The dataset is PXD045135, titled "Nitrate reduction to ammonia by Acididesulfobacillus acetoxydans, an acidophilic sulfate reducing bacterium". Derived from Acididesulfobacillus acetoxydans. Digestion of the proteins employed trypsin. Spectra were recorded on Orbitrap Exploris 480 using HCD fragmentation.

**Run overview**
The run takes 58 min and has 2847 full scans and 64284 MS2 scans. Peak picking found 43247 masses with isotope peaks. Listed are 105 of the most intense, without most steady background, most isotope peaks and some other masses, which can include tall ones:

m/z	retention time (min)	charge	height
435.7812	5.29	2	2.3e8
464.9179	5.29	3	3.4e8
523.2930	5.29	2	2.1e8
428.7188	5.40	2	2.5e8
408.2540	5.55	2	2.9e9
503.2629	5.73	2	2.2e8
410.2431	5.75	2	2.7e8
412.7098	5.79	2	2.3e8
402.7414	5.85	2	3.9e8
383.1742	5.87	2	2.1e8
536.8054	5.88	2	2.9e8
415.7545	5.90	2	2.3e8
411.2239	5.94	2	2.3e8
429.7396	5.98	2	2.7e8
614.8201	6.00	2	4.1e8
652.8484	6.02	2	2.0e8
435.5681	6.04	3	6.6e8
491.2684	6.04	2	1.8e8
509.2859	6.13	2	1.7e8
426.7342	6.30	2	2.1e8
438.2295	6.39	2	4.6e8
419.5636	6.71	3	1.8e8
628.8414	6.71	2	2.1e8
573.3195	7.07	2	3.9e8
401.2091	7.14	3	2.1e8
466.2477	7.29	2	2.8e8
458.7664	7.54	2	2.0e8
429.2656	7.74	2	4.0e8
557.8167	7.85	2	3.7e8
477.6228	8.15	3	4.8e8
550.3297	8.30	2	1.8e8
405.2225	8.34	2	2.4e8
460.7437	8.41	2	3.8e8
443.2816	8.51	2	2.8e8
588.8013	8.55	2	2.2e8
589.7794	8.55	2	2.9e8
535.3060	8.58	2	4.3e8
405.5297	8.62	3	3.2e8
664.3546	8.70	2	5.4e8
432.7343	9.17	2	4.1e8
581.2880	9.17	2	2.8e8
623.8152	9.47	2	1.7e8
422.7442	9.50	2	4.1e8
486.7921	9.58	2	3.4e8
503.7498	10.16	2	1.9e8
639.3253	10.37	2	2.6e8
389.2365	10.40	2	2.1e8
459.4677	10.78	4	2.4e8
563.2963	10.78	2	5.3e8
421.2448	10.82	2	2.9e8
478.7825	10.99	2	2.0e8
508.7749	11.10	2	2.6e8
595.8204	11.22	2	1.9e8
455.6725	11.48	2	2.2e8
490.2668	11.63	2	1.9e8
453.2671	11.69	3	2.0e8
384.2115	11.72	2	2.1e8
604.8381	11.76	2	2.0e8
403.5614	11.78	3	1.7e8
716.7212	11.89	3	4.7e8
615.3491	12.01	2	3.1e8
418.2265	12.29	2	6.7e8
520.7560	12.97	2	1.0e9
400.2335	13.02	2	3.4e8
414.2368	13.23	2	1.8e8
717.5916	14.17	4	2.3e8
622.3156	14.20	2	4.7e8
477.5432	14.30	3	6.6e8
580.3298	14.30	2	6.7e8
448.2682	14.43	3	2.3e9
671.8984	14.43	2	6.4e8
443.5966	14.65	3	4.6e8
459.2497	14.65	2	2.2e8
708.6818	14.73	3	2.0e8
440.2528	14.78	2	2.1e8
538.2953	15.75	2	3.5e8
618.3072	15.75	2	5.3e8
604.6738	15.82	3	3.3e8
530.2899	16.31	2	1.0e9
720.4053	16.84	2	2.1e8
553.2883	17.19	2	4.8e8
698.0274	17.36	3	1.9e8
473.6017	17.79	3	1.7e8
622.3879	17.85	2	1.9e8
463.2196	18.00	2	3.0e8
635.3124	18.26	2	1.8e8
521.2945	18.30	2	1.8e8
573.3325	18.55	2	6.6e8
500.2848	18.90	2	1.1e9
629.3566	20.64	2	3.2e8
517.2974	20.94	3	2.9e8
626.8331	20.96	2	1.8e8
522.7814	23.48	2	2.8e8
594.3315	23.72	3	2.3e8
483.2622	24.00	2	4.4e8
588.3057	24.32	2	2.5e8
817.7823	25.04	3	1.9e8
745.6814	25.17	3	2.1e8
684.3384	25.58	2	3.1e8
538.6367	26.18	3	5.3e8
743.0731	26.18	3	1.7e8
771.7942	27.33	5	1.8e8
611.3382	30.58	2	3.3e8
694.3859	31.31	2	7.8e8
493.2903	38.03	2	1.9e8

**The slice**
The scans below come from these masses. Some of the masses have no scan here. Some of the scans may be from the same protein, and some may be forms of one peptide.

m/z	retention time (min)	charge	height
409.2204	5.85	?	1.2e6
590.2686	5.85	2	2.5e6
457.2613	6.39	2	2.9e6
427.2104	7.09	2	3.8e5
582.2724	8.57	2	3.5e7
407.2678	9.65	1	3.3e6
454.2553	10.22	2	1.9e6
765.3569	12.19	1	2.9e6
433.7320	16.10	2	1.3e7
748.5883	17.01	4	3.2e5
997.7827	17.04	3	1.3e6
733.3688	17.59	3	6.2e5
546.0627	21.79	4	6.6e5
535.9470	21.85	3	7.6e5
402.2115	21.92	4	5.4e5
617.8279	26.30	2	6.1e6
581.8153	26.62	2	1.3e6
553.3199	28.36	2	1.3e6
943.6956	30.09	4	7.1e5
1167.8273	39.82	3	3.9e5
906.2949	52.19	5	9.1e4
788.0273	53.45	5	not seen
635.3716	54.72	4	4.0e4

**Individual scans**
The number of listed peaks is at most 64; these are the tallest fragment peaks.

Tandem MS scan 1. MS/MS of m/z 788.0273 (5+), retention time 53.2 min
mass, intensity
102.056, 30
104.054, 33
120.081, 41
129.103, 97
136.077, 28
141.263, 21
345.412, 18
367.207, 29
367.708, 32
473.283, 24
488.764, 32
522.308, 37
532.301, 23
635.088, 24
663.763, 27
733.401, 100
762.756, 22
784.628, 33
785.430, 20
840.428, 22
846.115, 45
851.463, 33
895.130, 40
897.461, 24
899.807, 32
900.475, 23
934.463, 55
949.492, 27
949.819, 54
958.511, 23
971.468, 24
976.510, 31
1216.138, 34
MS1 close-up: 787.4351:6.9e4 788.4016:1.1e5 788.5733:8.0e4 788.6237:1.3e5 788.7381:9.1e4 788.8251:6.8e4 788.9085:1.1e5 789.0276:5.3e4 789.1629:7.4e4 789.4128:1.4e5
Fragment annotation: no assignments
Suggested sequence: no peptide assigned

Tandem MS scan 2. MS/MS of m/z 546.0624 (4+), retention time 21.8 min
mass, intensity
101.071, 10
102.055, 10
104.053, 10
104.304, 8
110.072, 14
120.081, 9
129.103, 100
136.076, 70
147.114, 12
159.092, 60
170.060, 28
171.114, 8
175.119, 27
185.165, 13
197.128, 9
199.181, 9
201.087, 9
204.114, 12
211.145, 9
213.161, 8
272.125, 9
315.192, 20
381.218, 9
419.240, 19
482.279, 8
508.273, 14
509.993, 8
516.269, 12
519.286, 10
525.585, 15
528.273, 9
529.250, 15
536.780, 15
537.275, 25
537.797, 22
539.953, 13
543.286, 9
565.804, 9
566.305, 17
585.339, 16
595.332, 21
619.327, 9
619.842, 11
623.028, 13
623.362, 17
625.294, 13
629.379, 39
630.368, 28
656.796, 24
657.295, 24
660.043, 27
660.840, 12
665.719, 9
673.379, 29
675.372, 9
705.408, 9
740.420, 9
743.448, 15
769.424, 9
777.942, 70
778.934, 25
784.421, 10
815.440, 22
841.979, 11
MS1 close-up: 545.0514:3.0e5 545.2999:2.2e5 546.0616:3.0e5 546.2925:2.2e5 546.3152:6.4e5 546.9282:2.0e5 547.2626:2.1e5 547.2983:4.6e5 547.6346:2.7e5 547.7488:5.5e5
Fragment annotation:
ion	m/z
y1 +R	175.12
y3 +FP	419.24
y5 +PL	629.38
y5++	315.19
y7 +GE	815.44
y14++	777.94
y15++ +K	841.98
y17+++ +AL	623.03
y18+++ +Q	665.72
b11++	619.84
y6-H2O	740.42
y9-NH3++	528.27
y14-NH3++	769.42
b12-NH3++	675.37
Imm-Q	101.07
Imm-E	102.06
Imm-F	120.08
Imm-W	159.09
y17+++ isotope	623.36
Suggested sequence: WQALKPGTKVEKGEPLFPR (confidence 0.99)
Protein: Methionine--tRNA ligase (metG, A0A8S0WVU4)

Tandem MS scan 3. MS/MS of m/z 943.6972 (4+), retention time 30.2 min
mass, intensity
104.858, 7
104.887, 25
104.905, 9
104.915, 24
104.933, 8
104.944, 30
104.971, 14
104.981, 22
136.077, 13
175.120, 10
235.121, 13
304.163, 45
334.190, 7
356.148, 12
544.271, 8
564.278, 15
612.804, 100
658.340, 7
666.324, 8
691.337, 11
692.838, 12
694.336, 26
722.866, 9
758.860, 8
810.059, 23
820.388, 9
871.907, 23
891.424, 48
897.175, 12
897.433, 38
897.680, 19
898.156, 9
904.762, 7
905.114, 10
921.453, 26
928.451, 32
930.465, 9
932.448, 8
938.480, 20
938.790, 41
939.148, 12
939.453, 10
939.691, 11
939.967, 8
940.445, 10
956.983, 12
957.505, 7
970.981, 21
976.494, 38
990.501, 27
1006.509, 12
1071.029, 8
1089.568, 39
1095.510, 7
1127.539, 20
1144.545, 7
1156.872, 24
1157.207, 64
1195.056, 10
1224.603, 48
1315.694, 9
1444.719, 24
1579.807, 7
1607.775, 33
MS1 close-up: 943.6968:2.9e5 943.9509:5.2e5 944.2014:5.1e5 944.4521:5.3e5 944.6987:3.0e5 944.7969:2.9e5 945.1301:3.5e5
Fragment annotation:
ion	m/z
y1 +R	175.12
y2 +E	304.16
y15++	692.84
y24+++	810.06
y34++++	897.18
b5	544.27
b24+++	904.76
b34+++	1156.87
b16-NH3++	928.45
p-NH3++++	939.45
y34++++ isotope	897.43
y34++++ 2nd isotope	897.68
b34+++ isotope	1157.21
Suggested sequence: GEPLFPRVDMSDWVSREEAGEPARPAAGSGSGGDER (confidence 0.60)
Protein: Methionine--tRNA ligase (metG, A0A8S0WVU4), if the peptide is right

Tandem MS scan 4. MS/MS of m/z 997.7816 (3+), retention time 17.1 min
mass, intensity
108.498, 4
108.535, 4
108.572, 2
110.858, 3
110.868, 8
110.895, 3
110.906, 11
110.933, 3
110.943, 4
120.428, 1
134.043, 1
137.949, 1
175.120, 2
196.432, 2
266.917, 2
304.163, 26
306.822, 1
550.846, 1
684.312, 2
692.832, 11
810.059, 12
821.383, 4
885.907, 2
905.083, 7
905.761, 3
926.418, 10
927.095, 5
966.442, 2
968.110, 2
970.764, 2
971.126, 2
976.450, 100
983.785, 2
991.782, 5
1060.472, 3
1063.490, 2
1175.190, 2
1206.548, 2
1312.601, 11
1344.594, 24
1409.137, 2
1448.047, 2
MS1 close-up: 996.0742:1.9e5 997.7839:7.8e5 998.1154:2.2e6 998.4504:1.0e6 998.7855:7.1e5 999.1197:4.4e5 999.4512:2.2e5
Fragment annotation:
ion	m/z
y1 +R	175.12
y2 +E	304.16
y12	1060.47
y15++ +PAR	692.83
y18++ +AGE	821.38
y19++ +E	885.91
y27+++	926.42
b17++	966.44
b27++	1344.59
y15-NH3++	684.31
y22-NH3++	1063.49
p-CH4SO+++	976.45
p-H2O+++	991.78
Suggested sequence: VDM[Oxidation]SDWVSREEAGEPARPAAGSGSGGDER (confidence 0.60)
Protein: Methionine--tRNA ligase (metG, A0A8S0WVU4), if the peptide is right

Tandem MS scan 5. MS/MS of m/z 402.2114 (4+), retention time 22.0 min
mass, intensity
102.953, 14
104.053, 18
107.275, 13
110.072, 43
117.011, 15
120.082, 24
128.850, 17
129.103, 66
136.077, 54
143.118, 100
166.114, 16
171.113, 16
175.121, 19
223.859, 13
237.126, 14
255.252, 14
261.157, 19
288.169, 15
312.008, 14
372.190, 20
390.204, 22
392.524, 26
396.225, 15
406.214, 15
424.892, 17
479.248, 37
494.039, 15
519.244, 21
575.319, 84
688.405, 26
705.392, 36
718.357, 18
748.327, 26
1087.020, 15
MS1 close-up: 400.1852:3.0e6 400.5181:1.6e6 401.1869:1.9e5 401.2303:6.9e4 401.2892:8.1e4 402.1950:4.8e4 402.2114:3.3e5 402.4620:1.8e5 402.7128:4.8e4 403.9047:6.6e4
Fragment annotation:
ion	m/z
y3 +GGK	261.16
y4 +E	390.20
y6 +GK	575.32
y7 +L	688.41
y12+++	424.89
y13++ +Y	718.36
y13+++	479.25
b2 +AV	171.11
b11+++	406.21
y1-H2O	129.10
y4-H2O	372.19
a2	143.12
Imm-H	110.07
Imm-F	120.08
Imm-Y	136.08
Suggested sequence: AVYGHGWFLGKEGGK (confidence 0.90)
Protein: Methionine--tRNA ligase (metG, A0A8S0WVU4)

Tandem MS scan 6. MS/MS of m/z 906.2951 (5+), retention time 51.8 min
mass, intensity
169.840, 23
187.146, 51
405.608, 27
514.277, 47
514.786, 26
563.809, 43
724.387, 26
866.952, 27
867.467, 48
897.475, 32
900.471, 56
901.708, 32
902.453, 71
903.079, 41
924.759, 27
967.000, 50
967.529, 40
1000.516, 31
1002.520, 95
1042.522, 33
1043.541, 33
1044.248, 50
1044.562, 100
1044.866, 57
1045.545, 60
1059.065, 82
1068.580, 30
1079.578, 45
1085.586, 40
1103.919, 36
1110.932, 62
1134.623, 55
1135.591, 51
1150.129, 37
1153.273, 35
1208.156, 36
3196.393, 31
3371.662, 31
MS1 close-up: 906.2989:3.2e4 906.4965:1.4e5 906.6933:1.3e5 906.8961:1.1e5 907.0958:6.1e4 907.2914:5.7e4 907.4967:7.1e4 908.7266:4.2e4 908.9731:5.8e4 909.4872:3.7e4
Fragment annotation: no assignments
Suggested sequence: none found

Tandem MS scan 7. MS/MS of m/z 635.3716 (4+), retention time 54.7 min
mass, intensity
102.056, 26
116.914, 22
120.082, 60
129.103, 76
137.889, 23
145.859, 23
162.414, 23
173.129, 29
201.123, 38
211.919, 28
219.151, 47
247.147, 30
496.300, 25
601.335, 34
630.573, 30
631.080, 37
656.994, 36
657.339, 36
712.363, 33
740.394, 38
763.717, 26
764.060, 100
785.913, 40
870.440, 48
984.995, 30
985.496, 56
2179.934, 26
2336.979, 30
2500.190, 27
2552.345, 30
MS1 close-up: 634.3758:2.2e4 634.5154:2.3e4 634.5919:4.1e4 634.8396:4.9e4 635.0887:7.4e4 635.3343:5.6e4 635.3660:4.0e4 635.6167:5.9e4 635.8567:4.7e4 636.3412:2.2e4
Fragment annotation: no assignments
Suggested sequence: unidentified

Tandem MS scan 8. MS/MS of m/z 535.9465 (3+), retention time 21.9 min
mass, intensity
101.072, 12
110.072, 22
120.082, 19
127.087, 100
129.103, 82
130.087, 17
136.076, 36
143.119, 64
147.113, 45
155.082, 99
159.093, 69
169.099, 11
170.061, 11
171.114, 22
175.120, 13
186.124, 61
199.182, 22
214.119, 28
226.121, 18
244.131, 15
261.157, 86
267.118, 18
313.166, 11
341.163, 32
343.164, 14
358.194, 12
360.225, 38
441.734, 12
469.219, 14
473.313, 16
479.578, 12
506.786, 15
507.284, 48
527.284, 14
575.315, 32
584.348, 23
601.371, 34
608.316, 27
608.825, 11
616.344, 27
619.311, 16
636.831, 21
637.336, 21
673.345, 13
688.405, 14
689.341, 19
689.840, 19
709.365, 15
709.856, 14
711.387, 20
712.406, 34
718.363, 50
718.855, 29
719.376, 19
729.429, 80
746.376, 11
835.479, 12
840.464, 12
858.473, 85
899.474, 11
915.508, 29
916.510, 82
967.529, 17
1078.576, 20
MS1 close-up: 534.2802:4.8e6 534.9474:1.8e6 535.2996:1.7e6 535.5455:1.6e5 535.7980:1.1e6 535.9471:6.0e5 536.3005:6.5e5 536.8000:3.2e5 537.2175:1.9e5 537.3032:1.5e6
The same neutral mass as scan 5, at another charge and at about the same time. Recurring here: that scan's b2, y3, y6, y7 and y13++.
Fragment annotation:
ion	m/z
y1 +K	147.11
y3 +GG	261.16
y6 +GKE	575.32
y7 +L	688.41
y8 +F	835.48
y10 +GW	1078.58
y11++ +H	608.32
y12++ +G	636.83
y13++ +Y	718.36
b2 +AV	171.11
b11++	608.83
b12++ +E	673.35
y1-H2O	129.10
y1-NH3	130.09
y2-H2O	186.12
y3-NH3	244.13
y13-H2O++	709.37
y13-NH3++	709.86
a2	143.12
Imm-H	110.07
Imm-F	120.08
Imm-Y	136.08
Imm-W	159.09
y12++ isotope	637.34
Suggested sequence: AVYGHGWFLGKEGGK (confidence 0.99)
Protein: Methionine--tRNA ligase (metG, A0A8S0WVU4)
Probably co-isolated: GPWQQIVNK [z=2] - b2 155.08, b3 341.16, y3 360.23, b4 469.22, y4 473.31, y5 601.37, y6 729.43, y7 915.51

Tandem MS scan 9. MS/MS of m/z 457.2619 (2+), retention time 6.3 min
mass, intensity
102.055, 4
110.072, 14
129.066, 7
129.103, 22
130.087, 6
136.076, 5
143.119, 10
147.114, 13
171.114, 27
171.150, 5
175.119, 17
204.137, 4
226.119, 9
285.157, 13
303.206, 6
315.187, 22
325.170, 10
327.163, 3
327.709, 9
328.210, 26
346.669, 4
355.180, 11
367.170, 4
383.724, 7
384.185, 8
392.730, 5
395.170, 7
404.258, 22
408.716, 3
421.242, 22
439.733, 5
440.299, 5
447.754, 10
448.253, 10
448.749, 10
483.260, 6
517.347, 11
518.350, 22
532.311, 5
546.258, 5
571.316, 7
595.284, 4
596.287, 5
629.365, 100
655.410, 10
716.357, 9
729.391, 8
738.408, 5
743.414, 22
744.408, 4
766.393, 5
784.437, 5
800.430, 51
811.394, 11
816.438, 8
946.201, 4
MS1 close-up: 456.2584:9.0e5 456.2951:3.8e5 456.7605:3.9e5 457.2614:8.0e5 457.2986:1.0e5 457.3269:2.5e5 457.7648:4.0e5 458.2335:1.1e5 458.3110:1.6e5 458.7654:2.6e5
Fragment annotation:
ion	m/z
y1 +K	147.11
y3 +GV	303.21
y5 +QT	532.31
y6 +P	629.37
y6++	315.19
y7 +N	743.41
y8 +G	800.43
b2 +LG	171.11
b3 +N	285.16
y1-H2O	129.10
y1-NH3	130.09
a2	143.12
p-H2O++	448.25
p-NH3++	448.75
int PQ	226.12
int PQTGV	483.26
Suggested sequence: LGNPQTGVK (confidence 0.99)
Protein: Uncharacterized protein (DEACI_0573, A0A8S0WFZ9)

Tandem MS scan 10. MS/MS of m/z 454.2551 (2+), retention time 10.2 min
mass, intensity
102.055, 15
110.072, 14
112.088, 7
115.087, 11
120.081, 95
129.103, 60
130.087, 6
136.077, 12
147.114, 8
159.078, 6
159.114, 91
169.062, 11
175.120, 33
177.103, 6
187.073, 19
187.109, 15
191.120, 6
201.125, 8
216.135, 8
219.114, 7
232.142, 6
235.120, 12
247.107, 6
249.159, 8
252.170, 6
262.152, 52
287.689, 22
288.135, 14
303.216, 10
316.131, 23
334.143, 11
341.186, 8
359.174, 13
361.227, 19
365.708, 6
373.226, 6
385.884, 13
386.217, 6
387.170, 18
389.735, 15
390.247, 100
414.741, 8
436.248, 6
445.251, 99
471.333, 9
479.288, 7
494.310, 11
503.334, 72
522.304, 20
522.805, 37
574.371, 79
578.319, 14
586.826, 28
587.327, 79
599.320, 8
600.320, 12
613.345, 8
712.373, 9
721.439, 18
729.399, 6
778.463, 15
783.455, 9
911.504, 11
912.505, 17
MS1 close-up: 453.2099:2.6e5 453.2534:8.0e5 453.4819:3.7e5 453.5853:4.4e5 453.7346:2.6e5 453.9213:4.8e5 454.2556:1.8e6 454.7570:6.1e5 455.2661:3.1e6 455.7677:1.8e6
Fragment annotation:
ion	m/z
y1 +R	175.12
y2 +K	303.22
y3 +S	390.25
y4 +I	503.33
y4++	252.17
y5 +A	574.37
y5++	287.69
y6 +F	721.44
y6++	361.23
y7 +G	778.46
y7++	389.74
b2 +EG	187.07
b3 +F	334.14
y3-NH3	373.23
b2-H2O	169.06
b3-H2O	316.13
b4-H2O	387.17
a1	102.06
a2	159.08
p-H2O++	445.25
int FA-CO	191.12
int IS	201.13
int SK	216.14
int FA	219.11
Imm-R-NH3	112.09
Imm-F	120.08
Suggested sequence: EGFAISKR (confidence 0.99)
Protein: Phosphoribosyl transferase domain protein (DEACI_0523, A0A8S0W6J1)

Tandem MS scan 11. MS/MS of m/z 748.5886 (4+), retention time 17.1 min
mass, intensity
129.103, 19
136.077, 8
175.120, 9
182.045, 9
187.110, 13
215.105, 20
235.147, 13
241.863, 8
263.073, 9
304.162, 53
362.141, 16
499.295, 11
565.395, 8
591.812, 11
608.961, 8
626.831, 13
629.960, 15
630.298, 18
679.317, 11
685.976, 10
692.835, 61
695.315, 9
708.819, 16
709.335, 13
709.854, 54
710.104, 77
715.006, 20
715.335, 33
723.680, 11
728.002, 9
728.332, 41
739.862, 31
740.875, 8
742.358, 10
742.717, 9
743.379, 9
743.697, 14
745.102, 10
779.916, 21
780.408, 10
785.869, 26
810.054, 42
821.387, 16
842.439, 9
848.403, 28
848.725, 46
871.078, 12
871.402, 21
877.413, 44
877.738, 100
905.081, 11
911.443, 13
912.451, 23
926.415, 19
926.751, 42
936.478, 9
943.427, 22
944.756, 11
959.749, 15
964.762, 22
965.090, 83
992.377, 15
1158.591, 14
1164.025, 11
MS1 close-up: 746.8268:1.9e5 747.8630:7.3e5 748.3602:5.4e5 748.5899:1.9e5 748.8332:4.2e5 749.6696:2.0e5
Fragment annotation:
ion	m/z
y1 +R	175.12
y2 +E	304.16
y15++	692.84
y17++ +GE	785.87
y18++ +A	821.39
y22+++	715.01
y24+++ +WV	810.05
y25+++ +D	848.40
y26+++ +S	877.41
y27+++ +M[Oxidation]	926.42
y28+++ +D	964.76
b2 +VD	215.11
b3 +M[Oxidation]	362.14
a2	187.11
y22+++ isotope	715.34
y27+++ isotope	926.75
Suggested sequence: VDM[Oxidation]SDWVSREEAGEPARPAAGSGSGGDER (confidence 0.90)
Protein: Methionine--tRNA ligase (metG, A0A8S0WVU4)

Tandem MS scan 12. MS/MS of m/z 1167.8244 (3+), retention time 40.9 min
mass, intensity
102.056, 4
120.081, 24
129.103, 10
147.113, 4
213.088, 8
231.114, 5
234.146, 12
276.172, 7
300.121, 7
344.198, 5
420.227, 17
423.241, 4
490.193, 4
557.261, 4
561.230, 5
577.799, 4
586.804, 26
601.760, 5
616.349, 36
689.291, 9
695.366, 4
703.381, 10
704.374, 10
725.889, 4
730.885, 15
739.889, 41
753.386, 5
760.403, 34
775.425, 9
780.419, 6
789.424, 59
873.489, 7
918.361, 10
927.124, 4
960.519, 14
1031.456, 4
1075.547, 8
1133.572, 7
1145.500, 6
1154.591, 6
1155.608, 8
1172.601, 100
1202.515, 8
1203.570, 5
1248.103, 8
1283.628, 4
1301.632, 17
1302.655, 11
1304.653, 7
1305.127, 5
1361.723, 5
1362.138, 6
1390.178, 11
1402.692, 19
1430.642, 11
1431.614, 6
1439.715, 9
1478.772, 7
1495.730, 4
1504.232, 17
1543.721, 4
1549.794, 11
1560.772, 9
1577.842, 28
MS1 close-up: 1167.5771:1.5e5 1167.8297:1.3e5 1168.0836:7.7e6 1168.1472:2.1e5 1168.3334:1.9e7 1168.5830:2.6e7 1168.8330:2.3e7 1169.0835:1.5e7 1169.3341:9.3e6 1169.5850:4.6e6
Fragment annotation: no assignments
Suggested sequence: unidentified

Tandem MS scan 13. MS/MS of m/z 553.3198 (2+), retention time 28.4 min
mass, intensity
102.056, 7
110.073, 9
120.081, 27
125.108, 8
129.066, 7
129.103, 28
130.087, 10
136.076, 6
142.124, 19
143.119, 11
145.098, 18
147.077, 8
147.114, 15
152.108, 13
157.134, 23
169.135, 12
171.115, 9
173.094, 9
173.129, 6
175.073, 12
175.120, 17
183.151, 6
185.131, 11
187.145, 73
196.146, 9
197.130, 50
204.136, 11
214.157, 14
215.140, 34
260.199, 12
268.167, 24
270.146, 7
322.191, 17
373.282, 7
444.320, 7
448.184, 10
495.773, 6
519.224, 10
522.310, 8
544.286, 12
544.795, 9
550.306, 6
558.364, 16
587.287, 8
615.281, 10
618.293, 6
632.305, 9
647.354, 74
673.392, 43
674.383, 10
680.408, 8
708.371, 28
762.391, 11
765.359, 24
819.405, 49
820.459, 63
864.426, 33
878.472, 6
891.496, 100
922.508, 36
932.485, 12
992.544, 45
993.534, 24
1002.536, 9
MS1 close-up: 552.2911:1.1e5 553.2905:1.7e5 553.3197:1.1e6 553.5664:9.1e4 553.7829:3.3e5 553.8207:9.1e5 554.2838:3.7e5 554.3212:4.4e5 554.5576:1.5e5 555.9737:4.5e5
Fragment annotation:
ion	m/z
y1 +K	147.11
y2 +L	260.20
y3 +L	373.28
y4 +A	444.32
y5 +N	558.36
y6 +D	673.39
y7 +F	820.46
y8 +A	891.50
y9 +T	992.54
b2 +LT	215.14
y1-H2O	129.10
y1-NH3	130.09
b2-H2O	197.13
b3-H2O	268.17
a2	187.15
int TA-CO	145.10
int AL-CO	157.13
int TA	173.09
int AL	185.13
int AFDN	448.18
Imm-F	120.08
Suggested sequence: LTAFDNALLK (confidence 0.99)
Protein: Pyruvoyl-dependent arginine decarboxylase AaxB (DEACI_0577, A0A8S0W1U7)

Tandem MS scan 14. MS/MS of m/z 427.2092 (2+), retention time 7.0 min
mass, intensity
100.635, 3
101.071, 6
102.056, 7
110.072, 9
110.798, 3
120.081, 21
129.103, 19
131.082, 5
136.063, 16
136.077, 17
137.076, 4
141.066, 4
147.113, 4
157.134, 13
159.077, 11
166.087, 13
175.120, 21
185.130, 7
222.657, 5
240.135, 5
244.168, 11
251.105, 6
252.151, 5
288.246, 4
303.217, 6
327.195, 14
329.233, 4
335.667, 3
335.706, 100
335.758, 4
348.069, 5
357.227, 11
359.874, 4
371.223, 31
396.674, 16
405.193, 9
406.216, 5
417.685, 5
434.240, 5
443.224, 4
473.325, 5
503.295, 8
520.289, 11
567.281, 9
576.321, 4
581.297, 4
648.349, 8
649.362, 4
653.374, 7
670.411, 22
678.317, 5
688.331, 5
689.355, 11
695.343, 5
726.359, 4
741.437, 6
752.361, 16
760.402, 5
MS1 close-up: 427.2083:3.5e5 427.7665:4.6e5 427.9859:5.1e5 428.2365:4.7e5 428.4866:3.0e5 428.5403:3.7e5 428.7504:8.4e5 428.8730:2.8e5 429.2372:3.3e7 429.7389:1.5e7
Fragment annotation:
ion	m/z
y1 +F	166.09
y5	567.28
y6 +Q	695.34
y7 +G	752.36
b2 +TG	159.08
b7	688.33
y6-NH3	678.32
b2-H2O	141.07
b7-H2O++	335.67
a2	131.08
Imm-Q	101.07
Imm-E	102.06
Imm-F	120.08
Suggested sequence: TGQKEGSF (confidence 0.98)
Protein: PhoH-like protein (DEACI_1274, A0A8S0WRR6)
Probably co-isolated: RSLYAGEAEKR [z=3] - y1 175.12, y2 303.22, b3 357.23, y4 503.30, b4 520.29, b6 648.35, y7 760.40

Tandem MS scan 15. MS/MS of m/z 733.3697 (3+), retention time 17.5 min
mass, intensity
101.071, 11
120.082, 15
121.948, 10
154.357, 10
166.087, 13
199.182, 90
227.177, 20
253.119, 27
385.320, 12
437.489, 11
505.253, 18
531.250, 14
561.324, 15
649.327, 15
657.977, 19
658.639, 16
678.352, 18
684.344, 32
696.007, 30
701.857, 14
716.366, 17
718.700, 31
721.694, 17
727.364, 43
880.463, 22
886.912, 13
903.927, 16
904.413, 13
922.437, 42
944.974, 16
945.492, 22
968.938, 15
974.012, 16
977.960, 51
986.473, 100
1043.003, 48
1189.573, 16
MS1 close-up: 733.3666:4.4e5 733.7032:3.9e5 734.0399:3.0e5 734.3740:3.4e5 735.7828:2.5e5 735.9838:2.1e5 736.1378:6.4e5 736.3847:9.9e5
Fragment annotation:
ion	m/z
y1 +F	166.09
y2 +S	253.12
y9++	505.25
y15++	886.91
y16++ +A	922.44
y17++ +Q	986.47
y17+++	657.98
y18++ +I	1043.00
b2 +II	227.18
b10	1189.57
b15++	880.46
b16++ +E	944.97
y17-NH3++	977.96
a2	199.18
p-H2O+++	727.36
Imm-Q	101.07
Imm-F	120.08
Suggested sequence: IIQAYEREADRTGQKEGSF (confidence 0.99)
Protein: PhoH-like protein (DEACI_1274, A0A8S0WRR6)

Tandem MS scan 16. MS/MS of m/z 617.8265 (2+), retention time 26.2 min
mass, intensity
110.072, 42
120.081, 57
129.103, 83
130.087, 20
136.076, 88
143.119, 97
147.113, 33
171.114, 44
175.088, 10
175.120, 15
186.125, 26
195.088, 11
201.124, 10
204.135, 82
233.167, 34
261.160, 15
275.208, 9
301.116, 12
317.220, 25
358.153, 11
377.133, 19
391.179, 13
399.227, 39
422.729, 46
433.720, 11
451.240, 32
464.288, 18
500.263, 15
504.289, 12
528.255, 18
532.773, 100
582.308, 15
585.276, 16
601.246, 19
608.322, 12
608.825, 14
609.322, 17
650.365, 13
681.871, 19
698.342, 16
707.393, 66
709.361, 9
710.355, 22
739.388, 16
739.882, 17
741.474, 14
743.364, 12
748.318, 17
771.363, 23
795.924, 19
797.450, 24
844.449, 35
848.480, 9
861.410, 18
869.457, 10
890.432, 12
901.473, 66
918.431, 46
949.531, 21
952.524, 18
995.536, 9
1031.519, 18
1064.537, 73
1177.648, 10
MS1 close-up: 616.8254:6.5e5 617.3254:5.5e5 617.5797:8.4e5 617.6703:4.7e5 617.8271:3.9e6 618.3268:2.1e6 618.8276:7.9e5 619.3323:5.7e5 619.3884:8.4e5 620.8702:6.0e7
Compared with scan 5, the neutral mass is about 371.18 Da lighter. The peaks in common include scan 5's b2. Moved by the same mass, divided by the ion's charge: scan 5's y6 to 204.14 (y2 here), y7 to 317.22 (y3 here), y13++ to 532.77 (y9++ here).
Fragment annotation:
ion	m/z
y1 +K	147.11
y2 +G	204.14
y3 +L	317.22
y4 +F	464.29
y5 +W	650.37
y6 +G	707.39
y7 +H	844.45
y7++	422.73
y8 +G	901.47
y8++	451.24
y9 +Y	1064.54
y9++	532.77
y10++ +V	582.31
b2 +AV	171.11
b5 +YGH	528.26
b6 +G	585.28
b7 +W	771.36
b8 +F	918.43
b9 +L	1031.52
y1-H2O	129.10
y1-NH3	130.09
y2-H2O	186.13
a2	143.12
a5	500.26
a7	743.36
a8	890.43
p-H2O++	608.83
int GH	195.09
int FL-CO	233.17
int FL	261.16
int YGH	358.15
int GWF	391.18
Imm-H	110.07
Imm-F	120.08
Imm-Y	136.08
p-H2O++ isotope	609.32
Suggested sequence: AVYGHGWFLGK (confidence 0.99)
Protein: Methionine--tRNA ligase (metG, A0A8S0WVU4)

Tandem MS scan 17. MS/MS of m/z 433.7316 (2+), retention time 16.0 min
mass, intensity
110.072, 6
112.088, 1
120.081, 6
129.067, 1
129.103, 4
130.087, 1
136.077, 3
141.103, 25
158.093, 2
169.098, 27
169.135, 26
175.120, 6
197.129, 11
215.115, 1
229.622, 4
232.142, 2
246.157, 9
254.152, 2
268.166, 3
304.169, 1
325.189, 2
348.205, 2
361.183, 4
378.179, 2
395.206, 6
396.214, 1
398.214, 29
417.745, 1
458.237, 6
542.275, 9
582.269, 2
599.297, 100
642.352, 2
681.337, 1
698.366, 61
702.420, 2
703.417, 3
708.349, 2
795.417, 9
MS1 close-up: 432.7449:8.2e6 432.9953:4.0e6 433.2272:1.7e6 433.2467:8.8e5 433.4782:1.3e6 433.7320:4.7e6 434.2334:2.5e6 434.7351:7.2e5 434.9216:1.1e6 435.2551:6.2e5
Fragment annotation:
ion	m/z
y1 +R	175.12
y2 +G	232.14
y3 +Y	395.21
y4 +F	542.28
y5 +G	599.30
y6 +V	698.37
y7 +P	795.42
y7++	398.21
b2 +AP	169.10
b3 +V	268.17
b4 +G	325.19
y1-NH3	158.09
y2-NH3	215.12
y3-NH3	378.18
y5-NH3	582.27
y6-NH3	681.34
a2	141.10
int PV-CO	169.14
int PV	197.13
int PVG	254.15
int VGF	304.17
Imm-R-NH3	112.09
Imm-F	120.08
Imm-Y	136.08
Suggested sequence: APVGFYGR (confidence 0.99)
Protein: Ketoisovalerate oxidoreductase subunit VorB (DEACI_0621, A0A8S0Y1U5)

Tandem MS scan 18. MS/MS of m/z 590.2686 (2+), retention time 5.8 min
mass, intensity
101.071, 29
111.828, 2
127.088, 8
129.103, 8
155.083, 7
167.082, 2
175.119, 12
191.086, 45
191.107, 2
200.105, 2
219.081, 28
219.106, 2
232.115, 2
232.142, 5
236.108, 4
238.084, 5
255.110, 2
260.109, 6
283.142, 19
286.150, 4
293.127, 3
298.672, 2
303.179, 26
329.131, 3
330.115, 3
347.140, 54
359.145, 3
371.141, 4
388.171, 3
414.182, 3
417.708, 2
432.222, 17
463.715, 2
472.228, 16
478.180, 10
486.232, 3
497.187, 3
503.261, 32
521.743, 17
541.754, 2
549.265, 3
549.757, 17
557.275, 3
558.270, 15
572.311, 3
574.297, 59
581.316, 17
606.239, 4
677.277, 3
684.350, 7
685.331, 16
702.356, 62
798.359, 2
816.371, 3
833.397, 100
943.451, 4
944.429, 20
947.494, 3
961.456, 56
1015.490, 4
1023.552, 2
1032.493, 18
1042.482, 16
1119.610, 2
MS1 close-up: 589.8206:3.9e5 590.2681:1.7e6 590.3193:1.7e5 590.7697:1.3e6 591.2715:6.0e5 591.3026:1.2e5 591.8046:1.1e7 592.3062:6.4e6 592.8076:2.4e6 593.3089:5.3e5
Fragment annotation:
ion	m/z
y1 +R	175.12
y2 +Q	303.18
y3 +E	432.22
y4 +A	503.26
y5 +A	574.30
y6 +Q	702.36
y7 +M	833.40
y8 +Q	961.46
y9 +A	1032.49
b2 +M[Oxidation]A	219.08
b3 +Q	347.14
b4 +M	478.18
b5 +Q	606.24
b6 +A	677.28
y2-NH3	286.15
y4-NH3	486.23
y5-NH3	557.28
y6-H2O	684.35
y6-NH3	685.33
y7-NH3	816.37
y8-H2O	943.45
y8-NH3	944.43
y8-H2O++	472.23
b2-CH4SO	155.08
b3-CH4SO	283.14
b3-H2O	329.13
b3-NH3	330.12
b4-CH4SO	414.18
a2	191.09
p-CH4SO++	558.27
int AQ	200.11
int QM-CO	232.12
int QM	260.11
Imm-Q	101.07
Suggested sequence: M[Oxidation]AQMQAAEQR (confidence 0.99)
Protein: Ketoisovalerate oxidoreductase subunit VorB (DEACI_0621, A0A8S0Y1U5)

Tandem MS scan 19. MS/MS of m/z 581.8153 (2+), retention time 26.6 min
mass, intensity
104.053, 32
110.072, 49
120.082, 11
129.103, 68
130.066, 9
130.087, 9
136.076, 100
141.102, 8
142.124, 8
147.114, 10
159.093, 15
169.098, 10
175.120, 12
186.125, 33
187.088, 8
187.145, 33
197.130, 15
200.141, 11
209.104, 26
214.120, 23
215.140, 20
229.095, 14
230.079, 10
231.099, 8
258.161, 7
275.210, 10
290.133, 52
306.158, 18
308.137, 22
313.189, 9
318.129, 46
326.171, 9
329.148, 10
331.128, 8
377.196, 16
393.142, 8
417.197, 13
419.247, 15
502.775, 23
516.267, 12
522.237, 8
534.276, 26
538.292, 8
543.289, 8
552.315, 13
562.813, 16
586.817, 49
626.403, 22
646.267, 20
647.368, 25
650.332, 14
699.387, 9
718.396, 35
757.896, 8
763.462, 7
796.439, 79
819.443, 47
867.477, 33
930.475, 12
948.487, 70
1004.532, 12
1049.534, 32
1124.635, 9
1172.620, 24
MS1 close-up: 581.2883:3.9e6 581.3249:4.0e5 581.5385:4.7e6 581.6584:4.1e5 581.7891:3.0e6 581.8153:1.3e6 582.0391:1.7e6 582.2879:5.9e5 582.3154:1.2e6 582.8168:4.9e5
Fragment annotation:
ion	m/z
y1 +R	175.12
y3 +ML	419.25
y4 +D	534.28
y6 +AI	718.40
y7 +T	819.44
y8 +E	948.49
y9 +T	1049.53
b2 +IT	215.14
b5 +ETA	516.27
y8-H2O	930.48
b2-H2O	197.13
b3-H2O	326.17
a2	187.15
Imm-M	104.05
Suggested sequence: ITETAIDMLR (confidence 0.99)
Protein: Ketoisovalerate oxidoreductase subunit VorB (DEACI_0621, A0A8S0Y1U5)
Probably co-isolated: MWVNDYNNLPAHAPFGGYKK [z=4] - y1 147.11, y2 275.21, b2 318.13, b3 417.20, y5 552.32, b5 646.27, y6 699.39, y7 796.44, y8 867.48, y9 1004.53, y11 1172.62

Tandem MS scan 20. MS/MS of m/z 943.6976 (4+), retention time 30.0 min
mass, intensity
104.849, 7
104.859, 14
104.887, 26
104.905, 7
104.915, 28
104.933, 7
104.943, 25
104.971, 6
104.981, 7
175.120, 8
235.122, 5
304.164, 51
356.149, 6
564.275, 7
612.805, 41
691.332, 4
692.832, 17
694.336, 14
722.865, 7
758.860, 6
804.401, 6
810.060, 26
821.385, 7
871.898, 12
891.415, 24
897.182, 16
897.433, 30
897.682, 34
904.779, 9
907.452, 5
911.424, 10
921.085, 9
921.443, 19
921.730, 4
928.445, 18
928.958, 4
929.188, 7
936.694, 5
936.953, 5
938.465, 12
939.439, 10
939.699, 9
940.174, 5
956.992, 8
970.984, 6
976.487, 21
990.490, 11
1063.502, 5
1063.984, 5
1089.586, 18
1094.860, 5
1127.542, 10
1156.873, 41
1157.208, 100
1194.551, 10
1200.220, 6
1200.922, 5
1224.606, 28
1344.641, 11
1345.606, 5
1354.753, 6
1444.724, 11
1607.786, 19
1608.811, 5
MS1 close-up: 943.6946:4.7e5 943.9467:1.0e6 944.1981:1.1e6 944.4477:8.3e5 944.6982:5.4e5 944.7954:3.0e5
Compared with scan 11, this peptide measures about 780.44 Da heavier. Recurring here: that scan's y1, y2, y15++, y18++ and y24+++.
Fragment annotation:
ion	m/z
y1 +R	175.12
y2 +E	304.16
y15++	692.83
y18++ +AGE	821.39
y24+++	810.06
y27+++ +MSD	921.09
y34++++	897.18
b12	1344.64
b16++	936.95
b21++	1194.55
b24+++ +PAR	904.78
b34+++	1156.87
y22-NH3++	1063.50
b16-NH3++	928.45
p-NH3++++	939.44
y34++++ isotope	897.43
y34++++ 2nd isotope	897.68
b34+++ isotope	1157.21
Suggested sequence: GEPLFPRVDMSDWVSREEAGEPARPAAGSGSGGDER (confidence 0.60)
Protein: Methionine--tRNA ligase (metG, A0A8S0WVU4), if the peptide is right

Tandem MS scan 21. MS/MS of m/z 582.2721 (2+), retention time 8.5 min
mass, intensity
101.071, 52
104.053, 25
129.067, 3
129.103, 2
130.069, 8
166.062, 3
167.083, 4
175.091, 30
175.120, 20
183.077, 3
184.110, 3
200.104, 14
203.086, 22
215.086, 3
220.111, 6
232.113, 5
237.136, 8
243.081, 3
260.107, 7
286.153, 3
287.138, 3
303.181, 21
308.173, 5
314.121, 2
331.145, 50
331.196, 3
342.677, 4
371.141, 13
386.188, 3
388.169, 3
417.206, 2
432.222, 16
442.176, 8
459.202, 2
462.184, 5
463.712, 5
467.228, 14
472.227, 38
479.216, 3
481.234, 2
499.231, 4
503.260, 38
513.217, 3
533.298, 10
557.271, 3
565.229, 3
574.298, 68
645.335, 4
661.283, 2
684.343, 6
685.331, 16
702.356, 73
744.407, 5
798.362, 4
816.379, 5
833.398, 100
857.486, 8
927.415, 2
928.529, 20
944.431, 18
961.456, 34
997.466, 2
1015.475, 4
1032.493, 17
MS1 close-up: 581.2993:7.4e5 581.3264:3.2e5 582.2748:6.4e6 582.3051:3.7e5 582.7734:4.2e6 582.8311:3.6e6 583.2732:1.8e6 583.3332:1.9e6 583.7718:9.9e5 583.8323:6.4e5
Compared with scan 18, the neutral mass is about 15.99 Da lighter. Recurring here: scan 18's y2, y3, y4, y5, y6, y7, y8 and y9. Moved by the same mass: scan 18's b2 to 203.09, b3 to 331.15, b4 to 462.18, b6 to 661.28.
Fragment annotation:
ion	m/z
y1 +R	175.12
y2 +Q	303.18
y3 +E	432.22
y4 +A	503.26
y5 +A	574.30
y6 +Q	702.36
y7 +M	833.40
y7++	417.21
y8 +Q	961.46
y8++	481.23
y9 +A	1032.49
b2 +MA	203.09
b3 +Q	331.15
b4 +M	462.18
b6 +QA	661.28
y2-NH3	286.15
y5-NH3	557.27
y6-H2O	684.34
y6-NH3	685.33
y6-H2O++	342.68
y7-NH3	816.38
y8-NH3	944.43
y8-H2O++	472.23
y9-NH3	1015.48
b3-NH3	314.12
a2	175.09
int AQ	200.10
int QM-CO	232.11
int QM	260.11
int QMQ	388.17
int AQMQ	459.20
Imm-Q	101.07
Imm-M	104.05
Suggested sequence: MAQMQAAEQR (confidence 0.99)
Protein: Ketoisovalerate oxidoreductase subunit VorB (DEACI_0621, A0A8S0Y1U5)
Probably co-isolated: VHALVNGTPTR [z=2] - b2 237.14, b3 308.17, y6 645.34, y7 744.41, y8 857.49, y9 928.53

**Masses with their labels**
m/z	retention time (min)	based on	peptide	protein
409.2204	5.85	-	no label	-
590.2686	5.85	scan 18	M[Oxidation]AQMQAAEQR	Ketoisovalerate oxidoreductase subunit VorB (A0A8S0Y1U5)
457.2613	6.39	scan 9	LGNPQTGVK	Uncharacterized protein (A0A8S0WFZ9)
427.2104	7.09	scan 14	TGQKEGSF	PhoH-like protein (A0A8S0WRR6)
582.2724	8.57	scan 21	MAQMQAAEQR	Ketoisovalerate oxidoreductase subunit VorB (A0A8S0Y1U5)
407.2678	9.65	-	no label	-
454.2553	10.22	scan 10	EGFAISKR	Phosphoribosyl transferase domain protein (A0A8S0W6J1)
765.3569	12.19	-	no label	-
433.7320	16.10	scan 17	APVGFYGR	Ketoisovalerate oxidoreductase subunit VorB (A0A8S0Y1U5)
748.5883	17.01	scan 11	VDM[Oxidation]SDWVSREEAGEPARPAAGSGSGGDER	metG
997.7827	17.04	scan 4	VDM[Oxidation]SDWVSREEAGEPARPAAGSGSGGDER (uncertain)	metG, if the peptide is right
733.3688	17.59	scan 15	IIQAYEREADRTGQKEGSF	PhoH-like protein (A0A8S0WRR6)
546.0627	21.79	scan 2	WQALKPGTKVEKGEPLFPR	metG
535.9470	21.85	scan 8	AVYGHGWFLGKEGGK	metG
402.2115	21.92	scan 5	AVYGHGWFLGKEGGK	metG
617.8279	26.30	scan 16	AVYGHGWFLGK	metG
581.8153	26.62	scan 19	ITETAIDMLR	Ketoisovalerate oxidoreductase subunit VorB (A0A8S0Y1U5)
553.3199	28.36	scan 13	LTAFDNALLK	Pyruvoyl-dependent arginine decarboxylase AaxB (A0A8S0W1U7)
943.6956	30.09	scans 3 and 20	GEPLFPRVDMSDWVSREEAGEPARPAAGSGSGGDER (uncertain)	metG, if the peptide is right
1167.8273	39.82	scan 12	no label	-
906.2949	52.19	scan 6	no label	-
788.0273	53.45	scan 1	no label	-
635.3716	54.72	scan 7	no label	-

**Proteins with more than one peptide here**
- Scans 2, 5, 8, 11 and 16: 4 peptides of Methionine--tRNA ligase (metG, A0A8S0WVU4). These scans cover residues 312-326 and 519-566 of its 709 residues. Scans 3, 4 and 20 may belong here too.
- Scans 14 and 15: 2 peptides of PhoH-like protein (DEACI_1274, A0A8S0WRR6). These scans cover residues 300-318 of its 318 residues.
- Scans 17, 18, 19 and 21: 3 peptides of Ketoisovalerate oxidoreductase subunit VorB (DEACI_0621, A0A8S0Y1U5). These scans cover residues 228-237, 259-268 and 322-329 of its 355 residues.